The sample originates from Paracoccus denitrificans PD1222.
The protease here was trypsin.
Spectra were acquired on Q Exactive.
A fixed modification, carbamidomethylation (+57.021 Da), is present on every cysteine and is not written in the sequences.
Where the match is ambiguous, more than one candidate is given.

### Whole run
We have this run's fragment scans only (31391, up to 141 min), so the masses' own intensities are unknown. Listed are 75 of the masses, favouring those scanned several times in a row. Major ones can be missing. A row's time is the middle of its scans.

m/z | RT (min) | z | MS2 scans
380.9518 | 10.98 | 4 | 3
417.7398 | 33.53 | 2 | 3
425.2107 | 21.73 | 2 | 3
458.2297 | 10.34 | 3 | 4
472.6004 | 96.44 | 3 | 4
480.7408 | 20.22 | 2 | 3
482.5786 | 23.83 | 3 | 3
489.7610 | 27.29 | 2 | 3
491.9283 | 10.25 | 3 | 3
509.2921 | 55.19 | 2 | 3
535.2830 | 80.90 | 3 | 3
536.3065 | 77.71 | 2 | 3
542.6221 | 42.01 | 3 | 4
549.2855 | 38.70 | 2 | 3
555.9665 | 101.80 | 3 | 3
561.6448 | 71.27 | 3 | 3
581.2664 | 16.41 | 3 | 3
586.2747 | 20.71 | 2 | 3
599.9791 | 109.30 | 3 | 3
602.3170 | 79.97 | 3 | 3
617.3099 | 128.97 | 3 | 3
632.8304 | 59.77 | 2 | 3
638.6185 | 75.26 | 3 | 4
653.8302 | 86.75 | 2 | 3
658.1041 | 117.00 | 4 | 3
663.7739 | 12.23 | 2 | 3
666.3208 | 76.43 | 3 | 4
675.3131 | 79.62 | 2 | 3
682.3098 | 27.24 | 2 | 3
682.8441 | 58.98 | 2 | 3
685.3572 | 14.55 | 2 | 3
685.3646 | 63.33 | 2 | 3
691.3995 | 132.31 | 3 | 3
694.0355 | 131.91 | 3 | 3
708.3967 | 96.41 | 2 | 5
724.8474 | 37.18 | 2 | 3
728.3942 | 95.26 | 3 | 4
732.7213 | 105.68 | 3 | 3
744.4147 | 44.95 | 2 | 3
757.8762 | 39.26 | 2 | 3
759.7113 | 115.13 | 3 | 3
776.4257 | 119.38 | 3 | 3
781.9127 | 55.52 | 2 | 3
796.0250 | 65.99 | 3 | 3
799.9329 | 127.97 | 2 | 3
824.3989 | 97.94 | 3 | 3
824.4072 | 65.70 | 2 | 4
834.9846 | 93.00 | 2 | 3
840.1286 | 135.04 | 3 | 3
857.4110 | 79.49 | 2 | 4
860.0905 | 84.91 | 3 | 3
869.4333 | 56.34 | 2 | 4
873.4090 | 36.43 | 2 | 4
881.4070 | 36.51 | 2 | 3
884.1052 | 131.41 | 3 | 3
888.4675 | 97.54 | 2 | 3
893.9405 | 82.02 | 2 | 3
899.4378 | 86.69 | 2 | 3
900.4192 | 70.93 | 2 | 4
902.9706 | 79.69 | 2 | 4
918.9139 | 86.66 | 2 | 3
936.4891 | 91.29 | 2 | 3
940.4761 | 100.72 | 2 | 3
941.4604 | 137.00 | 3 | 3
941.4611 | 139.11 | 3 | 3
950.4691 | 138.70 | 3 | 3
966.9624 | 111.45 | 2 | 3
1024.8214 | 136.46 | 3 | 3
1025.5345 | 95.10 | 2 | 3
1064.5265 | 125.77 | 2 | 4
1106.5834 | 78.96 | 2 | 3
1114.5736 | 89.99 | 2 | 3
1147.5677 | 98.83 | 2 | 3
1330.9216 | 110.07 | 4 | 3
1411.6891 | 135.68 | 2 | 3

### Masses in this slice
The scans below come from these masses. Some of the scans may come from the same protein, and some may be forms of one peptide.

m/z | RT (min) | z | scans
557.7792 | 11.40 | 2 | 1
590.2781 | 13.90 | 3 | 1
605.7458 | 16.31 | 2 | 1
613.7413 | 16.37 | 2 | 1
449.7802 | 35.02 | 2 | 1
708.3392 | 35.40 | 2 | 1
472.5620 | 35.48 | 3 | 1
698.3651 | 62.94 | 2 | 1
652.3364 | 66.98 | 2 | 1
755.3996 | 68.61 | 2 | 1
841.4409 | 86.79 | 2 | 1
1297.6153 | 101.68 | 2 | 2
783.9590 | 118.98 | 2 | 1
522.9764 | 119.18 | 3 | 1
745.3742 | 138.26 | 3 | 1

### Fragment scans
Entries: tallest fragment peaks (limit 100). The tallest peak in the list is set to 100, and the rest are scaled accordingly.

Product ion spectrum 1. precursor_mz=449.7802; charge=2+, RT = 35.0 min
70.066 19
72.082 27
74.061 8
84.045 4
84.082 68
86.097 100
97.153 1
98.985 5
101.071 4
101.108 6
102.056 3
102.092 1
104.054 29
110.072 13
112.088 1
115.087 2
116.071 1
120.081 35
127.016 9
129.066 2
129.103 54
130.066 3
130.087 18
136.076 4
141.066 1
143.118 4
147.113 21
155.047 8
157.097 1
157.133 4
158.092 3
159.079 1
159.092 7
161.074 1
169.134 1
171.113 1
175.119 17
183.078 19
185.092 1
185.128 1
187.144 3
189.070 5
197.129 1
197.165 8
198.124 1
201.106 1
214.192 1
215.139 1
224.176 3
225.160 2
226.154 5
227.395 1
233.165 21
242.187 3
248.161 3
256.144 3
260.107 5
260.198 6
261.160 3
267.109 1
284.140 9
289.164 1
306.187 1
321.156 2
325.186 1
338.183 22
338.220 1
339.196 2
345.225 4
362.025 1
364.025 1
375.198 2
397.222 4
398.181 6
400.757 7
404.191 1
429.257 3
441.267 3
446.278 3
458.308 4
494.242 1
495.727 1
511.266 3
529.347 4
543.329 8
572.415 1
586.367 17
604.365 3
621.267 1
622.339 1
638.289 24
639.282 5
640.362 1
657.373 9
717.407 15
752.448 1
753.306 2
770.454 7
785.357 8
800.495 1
Labelled peaks:
86.097: imm(L/I)
84.082: imm(K-NH3)
129.103: y1-H2O+
147.113: y1+
70.066: imm(P)
130.087: y1-NH3+
657.373: y5+
543.329: y4+
159.092: imm(W)
770.454: y6+
398.181: internal NPW
260.198: y2+
101.108: a1+
397.222: internal PWL
441.267: p-NH3++
242.187: b2+
224.176: b2-H2O+
511.266: internal INPW
446.278: y3+
225.160: b2-NH3+
338.220: b3-H2O+
325.186: internal INP
752.448: b6+
622.339: b5-NH3+
214.192: a2+
Putative peptide: KINPWLK
Certainty: 0.99
Source protein: Inner membrane-spanning protein YciB (yciB, A1BA19)

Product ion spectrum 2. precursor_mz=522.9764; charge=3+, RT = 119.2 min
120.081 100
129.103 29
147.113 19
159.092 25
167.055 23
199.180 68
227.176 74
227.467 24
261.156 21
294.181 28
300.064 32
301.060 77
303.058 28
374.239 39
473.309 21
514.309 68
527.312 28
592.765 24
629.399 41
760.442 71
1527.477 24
Labelled peaks:
227.176: b2+
760.442: y7+
199.180: a2+
514.309: b5+
629.399: y6+
374.239: y3+
129.103: y1-H2O+
527.312: y10++
294.181: internal PPV
473.309: y4+
261.156: y2+
147.113: y1+
Putative peptide: LLVGMPPVMGVVLNK
Certainty: 0.99
Source protein: ATPases involved in chromosome partitioning-like protein (Pden_0845, A1B0B3)

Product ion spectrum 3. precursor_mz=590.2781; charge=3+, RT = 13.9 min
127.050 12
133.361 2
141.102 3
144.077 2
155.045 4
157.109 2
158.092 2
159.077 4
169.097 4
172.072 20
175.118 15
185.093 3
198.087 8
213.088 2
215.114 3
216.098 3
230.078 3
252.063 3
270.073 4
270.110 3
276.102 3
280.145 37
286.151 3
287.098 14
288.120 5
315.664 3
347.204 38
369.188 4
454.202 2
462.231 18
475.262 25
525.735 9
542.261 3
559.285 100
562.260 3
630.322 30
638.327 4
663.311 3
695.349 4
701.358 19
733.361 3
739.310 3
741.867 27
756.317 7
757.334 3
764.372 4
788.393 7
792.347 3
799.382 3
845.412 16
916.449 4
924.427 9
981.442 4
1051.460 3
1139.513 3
Labelled peaks:
559.285: y5+
347.204: y3+
280.145: y5++
630.322: y6+
741.867: y15++
172.072: b2+
701.358: y7+
462.231: y4+
845.412: y9+
175.118: y1+
287.098: b3+
525.735: b11-H2O++
198.087: internal AGS-H2O
788.393: y8+
288.120: internal DAT
159.077: internal SA
169.097: internal PA
981.442: b10+
155.045: b2-NH3+
270.073: b3-NH3+
916.449: y10+
369.188: internal PDR
638.327: internal PDRTPA
230.078: internal ND
315.664: y6++
270.110: internal DAT-H2O
185.093: internal DP-CO
1139.513: b12+
733.361: y15-NH3++
799.382: y16++
542.261: y5-NH3+
216.098: internal AGS
141.102: internal PA-CO
454.202: b9-NH3++
158.092: y1-NH3+
157.109: y1-H2O+
144.077: a2+
213.088: internal DP
Putative peptide: GNDPDRTPAGSAAPDATR
Certainty: 0.99
Source protein: ATPases involved in chromosome partitioning-like protein (Pden_0845, A1B0B3)

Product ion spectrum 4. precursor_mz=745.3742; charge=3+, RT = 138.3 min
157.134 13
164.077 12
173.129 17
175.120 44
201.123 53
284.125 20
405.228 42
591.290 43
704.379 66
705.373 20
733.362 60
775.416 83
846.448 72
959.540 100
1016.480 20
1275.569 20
Labelled peaks:
959.540: y9+
775.416: y7+
846.448: y8+
704.379: y6+
733.362: b7+
175.120: y1+
591.290: y5+
405.228: y3+
1016.480: b10+
705.373: a7+
284.125: internal PAD
1275.569: b12+
Putative peptide: RFAAEGTPADCVLAAIADVMR
Certainty: 0.90
Source protein: 5'-nucleotidase SurE (surE, A1B5M1)

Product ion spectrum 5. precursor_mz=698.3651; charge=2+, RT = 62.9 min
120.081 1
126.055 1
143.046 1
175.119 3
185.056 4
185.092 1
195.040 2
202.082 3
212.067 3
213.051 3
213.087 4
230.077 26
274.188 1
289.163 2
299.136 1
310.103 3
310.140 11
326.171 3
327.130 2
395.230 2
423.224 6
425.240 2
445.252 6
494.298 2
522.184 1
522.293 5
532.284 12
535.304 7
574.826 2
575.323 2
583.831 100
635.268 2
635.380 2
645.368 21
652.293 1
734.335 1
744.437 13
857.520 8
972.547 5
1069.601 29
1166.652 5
Labelled peaks:
583.831: y11++
1069.601: y10+
230.077: b2+
645.368: y6+
744.437: y7+
532.284: y5+
310.140: internal PPD
857.520: y8+
535.304: y10++
445.252: y4+
423.224: internal PPDL
1166.652: y11+
972.547: y9+
522.293: internal PPDLV
213.087: internal PD
175.119: y1+
213.051: b2-NH3+
202.082: a2+
212.067: b2-H2O+
326.171: internal PDL
310.103: b3-NH3+
289.163: y2+
575.323: y11-NH3++
425.240: internal PDLV
635.268: b6-NH3+
574.826: y11-H2O++
635.380: internal PPDLVL
327.130: b3+
522.184: b5-NH3+
299.136: a3+
734.335: b7-NH3+
652.293: b6+
185.092: internal PD-CO
Putative peptide: DNPPDLVLSGVNR
Certainty: 0.99
Source protein: 5'-nucleotidase SurE (surE, A1B5M1)

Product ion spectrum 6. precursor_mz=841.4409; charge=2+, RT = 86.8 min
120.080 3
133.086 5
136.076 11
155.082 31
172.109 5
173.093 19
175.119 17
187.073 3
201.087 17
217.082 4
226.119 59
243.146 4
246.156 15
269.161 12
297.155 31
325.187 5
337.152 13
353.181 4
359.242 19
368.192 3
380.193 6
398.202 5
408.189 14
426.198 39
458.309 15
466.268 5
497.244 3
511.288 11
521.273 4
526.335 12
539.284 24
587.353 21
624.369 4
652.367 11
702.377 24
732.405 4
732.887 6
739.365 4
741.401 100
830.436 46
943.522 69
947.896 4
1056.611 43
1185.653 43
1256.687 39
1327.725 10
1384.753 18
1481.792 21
Labelled peaks:
741.401: y14++
943.522: y8+
226.119: internal PGA
830.436: y7+
1056.611: y9+
1185.653: y10+
426.198: b5+
1256.687: y11+
297.155: internal PGAA
155.082: internal PG
539.284: internal PGAAEL
702.377: y6+
1481.792: y14+
587.353: y5+
173.093: a2+
359.242: y3+
1384.753: y13+
201.087: b2+
175.119: y1+
246.156: y2+
458.309: y4+
408.189: b5-H2O+
337.152: b4-H2O+
1327.725: y12+
732.887: y14-NH3++
398.202: a5+
732.405: y14-H2O++
739.365: b8+
Putative peptide: AEPGAAELLQDEVLAR
Certainty: 0.99
Source protein: ATPases involved in chromosome partitioning-like protein (Pden_0845, A1B0B3)

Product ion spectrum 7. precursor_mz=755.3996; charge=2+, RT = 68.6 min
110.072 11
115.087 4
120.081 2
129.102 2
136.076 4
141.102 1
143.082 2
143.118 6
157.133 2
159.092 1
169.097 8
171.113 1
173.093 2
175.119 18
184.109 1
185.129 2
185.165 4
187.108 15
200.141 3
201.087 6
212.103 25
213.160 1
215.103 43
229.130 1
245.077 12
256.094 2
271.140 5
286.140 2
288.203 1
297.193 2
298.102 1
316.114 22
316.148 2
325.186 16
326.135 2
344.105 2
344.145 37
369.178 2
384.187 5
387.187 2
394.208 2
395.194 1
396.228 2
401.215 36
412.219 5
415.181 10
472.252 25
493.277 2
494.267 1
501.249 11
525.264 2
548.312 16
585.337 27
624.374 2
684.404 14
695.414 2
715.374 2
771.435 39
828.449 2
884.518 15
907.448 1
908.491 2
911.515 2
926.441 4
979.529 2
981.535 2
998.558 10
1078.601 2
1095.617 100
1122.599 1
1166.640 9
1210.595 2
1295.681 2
Labelled peaks:
1095.617: y10+
215.103: b2+
771.435: y7+
344.145: b3+
401.215: y3+
585.337: y5+
472.252: y4+
212.103: internal PN
316.114: internal DEA
175.119: y1+
325.186: internal PNL
548.312: y10++
884.518: y8+
187.108: a2+
684.404: y6+
245.077: internal DE
998.558: y9+
415.181: b4+
169.097: internal AP
201.087: internal EA
384.187: y3-NH3+
412.219: internal PNLS
185.165: internal VL-CO
316.148: a3+
157.133: internal LA-CO
326.135: b3-H2O+
981.535: y9-NH3+
185.129: internal LA
624.374: internal PNLSVL
173.093: internal EA-CO
387.187: a4+
213.160: internal VL
907.448: b9-H2O+
298.102: internal DEA-H2O
184.109: internal PN-CO
141.102: internal AP-CO
Putative peptide: VDEAPNLSVLAPER
Certainty: 0.99
Source protein: ATPases involved in chromosome partitioning-like protein (Pden_0845, A1B0B3)

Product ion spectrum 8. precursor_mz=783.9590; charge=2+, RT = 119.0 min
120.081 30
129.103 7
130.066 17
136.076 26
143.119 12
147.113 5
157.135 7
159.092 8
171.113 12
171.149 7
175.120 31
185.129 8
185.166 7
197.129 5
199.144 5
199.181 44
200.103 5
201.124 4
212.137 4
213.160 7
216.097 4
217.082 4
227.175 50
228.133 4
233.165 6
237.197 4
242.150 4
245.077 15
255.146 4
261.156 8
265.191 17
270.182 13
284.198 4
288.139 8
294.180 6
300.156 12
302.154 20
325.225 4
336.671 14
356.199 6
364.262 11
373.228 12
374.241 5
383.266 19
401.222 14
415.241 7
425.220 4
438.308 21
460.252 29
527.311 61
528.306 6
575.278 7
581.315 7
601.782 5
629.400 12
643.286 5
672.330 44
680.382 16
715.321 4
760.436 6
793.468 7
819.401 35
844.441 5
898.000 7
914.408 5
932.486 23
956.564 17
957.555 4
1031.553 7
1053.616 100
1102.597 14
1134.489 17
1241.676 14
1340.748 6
Same neutral mass as scan 2, at another charge and at about the same time. The peaks in common include scan 2's b2+, y1+, y2+, y3+, y6+, y7+ and y10++.
Labelled peaks:
1053.616: y10+
527.311: y10++
227.175: b2+
199.181: a2+
383.266: b4+
956.564: y9+
401.222: internal LVGM
1241.676: y12+
270.182: internal LVG
629.400: y6+
261.156: y2+
288.139: internal VGM
581.315: internal PPVMGV
129.103: y1-H2O+
294.180: internal PPV
760.436: y7+
1340.748: y13+
147.113: y1+
374.241: y3+
425.220: internal MPPV
Putative peptide: LLVGMPPVMGVVLNK
Certainty: 0.99
Source protein: ATPases involved in chromosome partitioning-like protein (Pden_0845, A1B0B3)
Probably co-isolated: AGAQEWAAEYGIAVIFPDTSPR, 3+, precursor 783.72. Ions: y1+ 175.120, b3+ 200.103, y4+ 460.252, y5+ 575.278, b6+ 643.286, y6+ 672.330, y7+ 819.401, b9+ 914.408, y8+ 932.486, y9+ 1031.553, y10+ 1102.597, b11+ 1134.489

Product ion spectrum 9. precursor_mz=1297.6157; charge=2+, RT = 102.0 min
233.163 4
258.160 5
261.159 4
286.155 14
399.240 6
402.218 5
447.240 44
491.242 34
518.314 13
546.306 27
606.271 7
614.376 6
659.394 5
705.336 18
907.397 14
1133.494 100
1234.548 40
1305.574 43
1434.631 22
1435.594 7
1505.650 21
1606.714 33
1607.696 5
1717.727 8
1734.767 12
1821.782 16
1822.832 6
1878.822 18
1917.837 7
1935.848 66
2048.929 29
Labelled peaks:
1133.494: y10+
1935.848: y19+
447.240: b3+
1305.574: y12+
1234.548: y11+
491.242: y4+
1606.714: y15+
2048.929: y20+
546.306: b4+
1434.631: y13+
1505.650: y14+
1878.822: y18+
705.336: y6+
1821.782: y17+
907.397: y8+
286.155: internal WV
518.314: a4+
1734.767: y16+
1717.727: y16-NH3+
1917.837: y19-H2O+
606.271: y5+
399.240: internal LWV
258.160: internal WV-CO
659.394: b5+
233.163: a2+
261.159: b2+
Putative peptide: FLWVLGGSQTAEATPESDVDANMR
Certainty: 0.99
Source protein: 5'-nucleotidase SurE (surE, A1B5M1)

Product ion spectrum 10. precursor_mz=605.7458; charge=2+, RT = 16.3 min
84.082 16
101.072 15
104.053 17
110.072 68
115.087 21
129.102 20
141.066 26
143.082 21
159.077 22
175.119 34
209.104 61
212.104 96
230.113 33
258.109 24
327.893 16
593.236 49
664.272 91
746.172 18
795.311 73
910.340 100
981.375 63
Labelled peaks:
910.340: y7+
212.104: b3-H2O+
664.272: y5+
795.311: y6+
981.375: y8+
593.236: y4+
175.119: y1+
230.113: b3+
141.066: b2-H2O+
258.109: internal AAD
159.077: b2+
143.082: internal AA
115.087: internal AA-CO
104.053: imm(M)
Putative peptide: GTAADMAECER
Certainty: 0.99
Source protein: ATPases involved in chromosome partitioning-like protein (Pden_0845, A1B0B3)

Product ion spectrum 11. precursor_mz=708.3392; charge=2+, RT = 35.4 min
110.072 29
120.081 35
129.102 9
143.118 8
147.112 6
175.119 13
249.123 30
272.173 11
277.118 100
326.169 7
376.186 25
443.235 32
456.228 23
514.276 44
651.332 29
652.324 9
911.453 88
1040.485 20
Labelled peaks:
277.118: b2+
911.453: y8+
514.276: y5+
120.081: imm(F)
443.235: y4+
249.123: a2+
110.072: imm(H)
651.332: y6+
376.186: b3+
456.228: y8++
1040.485: y9+
175.119: y1+
326.169: y6++
Putative peptide: FEVEPYHAPNGR
Certainty: 0.99
Source protein: 5'-nucleotidase SurE (surE, A1B5M1)

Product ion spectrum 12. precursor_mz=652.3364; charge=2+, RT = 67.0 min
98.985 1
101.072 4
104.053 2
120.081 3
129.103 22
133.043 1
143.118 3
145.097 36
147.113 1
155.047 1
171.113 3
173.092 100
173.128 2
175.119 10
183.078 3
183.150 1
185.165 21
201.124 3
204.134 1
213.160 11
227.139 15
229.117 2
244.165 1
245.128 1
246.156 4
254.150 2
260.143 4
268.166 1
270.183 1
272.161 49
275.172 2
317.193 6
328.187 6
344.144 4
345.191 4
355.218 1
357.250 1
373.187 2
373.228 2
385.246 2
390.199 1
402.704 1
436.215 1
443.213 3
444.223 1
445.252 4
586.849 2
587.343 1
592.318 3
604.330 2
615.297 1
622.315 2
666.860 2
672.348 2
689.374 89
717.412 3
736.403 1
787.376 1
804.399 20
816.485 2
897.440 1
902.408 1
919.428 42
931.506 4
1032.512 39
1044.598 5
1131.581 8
Labelled peaks:
173.092: b2+
689.374: y6+
272.161: b3+
919.428: y8+
1032.512: y9+
145.097: a2+
185.165: internal VL-CO
804.399: y7+
213.160: internal VL
175.119: y1+
1131.581: y10+
328.187: internal VLD
317.193: y3+
246.156: y2+
344.144: internal LDD
101.072: imm(Q)
345.191: y6++
445.252: y4+
143.118: internal AV-CO
171.113: internal AV
201.124: internal LD-CO
443.213: internal VLDD
592.318: y5+
120.081: imm(F)
385.246: b4+
229.117: internal LD
672.348: y6-NH3+
373.187: internal PFQ
254.150: b3-H2O+
357.250: a4+
444.223: internal PFQA
244.165: a3+
402.704: y7++
245.128: internal PF
787.376: y7-NH3+
615.297: b6+
902.408: y8-NH3+
Putative peptide: TAVLDDPFQAAR
Certainty: 0.99
Source protein: 5'-nucleotidase SurE (surE, A1B5M1)
Probably co-isolated: MKLDVITLDAGK, 2+, precursor 652.37. Ions: y1+ 147.113, y2+ 204.134, b2+ 260.143, y3+ 275.172, b3+ 373.228, y4+ 390.199, y6+ 604.330, y7+ 717.412, y8+ 816.485, y9+ 931.506, y10+ 1044.598

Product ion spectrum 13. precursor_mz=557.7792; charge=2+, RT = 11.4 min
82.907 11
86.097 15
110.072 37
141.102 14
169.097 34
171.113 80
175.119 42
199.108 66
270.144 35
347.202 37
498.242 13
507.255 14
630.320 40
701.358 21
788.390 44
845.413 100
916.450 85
Compared with scan 3, this peptide measures about 654.27 Da lighter. Recurring here: scan 3's y1+, y3+, y6+, y7+, y8+, y9+ and y10+.
Labelled peaks:
845.413: y9+
916.450: y10+
171.113: a2+
199.108: b2+
788.390: y8+
175.119: y1+
630.320: y6+
347.202: y3+
270.144: b3+
169.097: internal PA
701.358: y7+
141.102: internal PA-CO
507.255: y11++
Putative peptide: TPAGSAAPDATR
Certainty: 0.99
Source protein: ATPases involved in chromosome partitioning-like protein (Pden_0845, A1B0B3)

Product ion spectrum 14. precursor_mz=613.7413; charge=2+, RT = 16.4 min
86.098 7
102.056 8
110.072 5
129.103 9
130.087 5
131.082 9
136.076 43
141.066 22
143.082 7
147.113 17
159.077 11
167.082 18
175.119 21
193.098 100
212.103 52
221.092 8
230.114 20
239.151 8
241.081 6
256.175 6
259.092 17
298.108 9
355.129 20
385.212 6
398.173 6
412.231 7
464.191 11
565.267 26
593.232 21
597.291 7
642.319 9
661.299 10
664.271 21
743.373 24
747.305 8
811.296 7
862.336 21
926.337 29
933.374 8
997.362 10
Relative to scan 10, the neutral mass is about 15.99 Da heavier. Recurring here: scan 10's b2+, b3+, y1+, y4+ and y5+. Moved by the same mass: scan 10's y6+ to 811.296, y7+ to 926.337, y8+ to 997.362.
Labelled peaks:
212.103: b3-H2O+
926.337: y7+
141.066: b2-H2O+
593.232: y4+
175.119: y1+
664.271: y5+
862.336: y7-CH4SO+
230.114: b3+
159.077: b2+
464.191: y3+
997.362: y8+
131.082: a2+
102.056: imm(E)
747.305: y6-CH4SO+
933.374: y8-CH4SO+
811.296: y6+
398.173: b5-H2O+
Putative peptide: GTAADM(+15.99)AECER
Certainty: 0.99
Source protein: ATPases involved in chromosome partitioning-like protein (Pden_0845, A1B0B3)

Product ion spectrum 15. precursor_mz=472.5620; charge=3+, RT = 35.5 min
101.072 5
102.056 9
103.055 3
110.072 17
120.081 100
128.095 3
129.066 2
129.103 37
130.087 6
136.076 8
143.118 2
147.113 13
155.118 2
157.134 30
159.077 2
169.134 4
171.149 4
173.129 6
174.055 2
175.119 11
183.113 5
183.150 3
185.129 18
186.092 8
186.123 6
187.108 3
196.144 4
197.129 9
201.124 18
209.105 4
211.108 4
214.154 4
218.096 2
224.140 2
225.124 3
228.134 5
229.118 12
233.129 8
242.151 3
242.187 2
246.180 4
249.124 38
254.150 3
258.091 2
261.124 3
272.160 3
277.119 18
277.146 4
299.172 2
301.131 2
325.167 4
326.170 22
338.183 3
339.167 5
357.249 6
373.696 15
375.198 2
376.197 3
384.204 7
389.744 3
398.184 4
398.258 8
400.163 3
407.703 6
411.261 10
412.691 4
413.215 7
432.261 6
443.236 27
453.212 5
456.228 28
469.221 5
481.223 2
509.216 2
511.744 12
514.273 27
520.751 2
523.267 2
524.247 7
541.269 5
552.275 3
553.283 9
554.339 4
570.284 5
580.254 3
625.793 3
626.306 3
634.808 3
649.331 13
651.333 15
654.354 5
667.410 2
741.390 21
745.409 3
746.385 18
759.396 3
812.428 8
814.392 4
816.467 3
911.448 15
The same neutral mass as scan 11, at another charge and at about the same time. Shared peaks include that scan's b2+, y1+, y4+, y5+, y6+, y6++, y8+ and y8++.
Labelled peaks:
120.081: imm(F)
249.124: a2+
456.228: y8++
443.236: y4+
514.273: y5+
326.170: y6++
277.119: b2+
201.124: internal EV-CO
110.072: imm(H)
651.333: y6+
911.448: y8+
511.744: y9-H2O++
229.118: internal EV
175.119: y1+
102.056: imm(E)
233.129: internal PY-CO
136.076: imm(Y)
407.703: y7++
570.284: y10++
469.221: internal PYHA
209.105: internal HA
211.108: internal EV-H2O
814.392: y7+
398.184: internal PYH
625.793: y11-H2O++
261.124: internal PY
634.808: y11++
301.131: internal YH
520.751: y9++
Putative peptide: FEVEPYHAPNGR
Certainty: 0.99
Source protein: 5'-nucleotidase SurE (surE, A1B5M1)

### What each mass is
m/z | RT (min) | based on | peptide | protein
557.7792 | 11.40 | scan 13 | TPAGSAAPDATR | ATPases involved in chromosome partitioning-like protein (A1B0B3)
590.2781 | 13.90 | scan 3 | GNDPDRTPAGSAAPDATR | ATPases involved in chromosome partitioning-like protein (A1B0B3)
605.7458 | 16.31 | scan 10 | GTAADMAECER | ATPases involved in chromosome partitioning-like protein (A1B0B3)
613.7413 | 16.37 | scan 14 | GTAADM(+15.99)AECER | ATPases involved in chromosome partitioning-like protein (A1B0B3)
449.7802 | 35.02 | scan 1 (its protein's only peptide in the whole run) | KINPWLK | yciB (rests on one peptide)
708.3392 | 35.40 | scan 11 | FEVEPYHAPNGR | surE
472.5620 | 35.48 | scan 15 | FEVEPYHAPNGR | surE
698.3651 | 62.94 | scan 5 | DNPPDLVLSGVNR | surE
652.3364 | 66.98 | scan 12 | TAVLDDPFQAAR | surE
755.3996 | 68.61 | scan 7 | VDEAPNLSVLAPER | ATPases involved in chromosome partitioning-like protein (A1B0B3)
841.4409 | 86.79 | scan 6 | AEPGAAELLQDEVLAR | ATPases involved in chromosome partitioning-like protein (A1B0B3)
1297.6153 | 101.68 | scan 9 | FLWVLGGSQTAEATPESDVDANMR | surE
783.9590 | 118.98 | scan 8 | LLVGMPPVMGVVLNK | ATPases involved in chromosome partitioning-like protein (A1B0B3)
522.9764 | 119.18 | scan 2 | LLVGMPPVMGVVLNK | ATPases involved in chromosome partitioning-like protein (A1B0B3)
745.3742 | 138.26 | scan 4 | RFAAEGTPADCVLAAIADVMR | surE

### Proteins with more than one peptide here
- Scans 2, 3, 6, 7, 8, 10, 13 and 14: 6 peptides of ATPases involved in chromosome partitioning-like protein (Pden_0845, A1B0B3). These scans cover residues 6-23, 142-171 and 217-242 of its 245 residues.
- Scans 4, 5, 9, 11, 12 and 15: 5 peptides of 5'-nucleotidase SurE (surE, A1B5M1). These scans cover residues 64-97, 135-146, 200-211 and 213-236 of its 264 residues.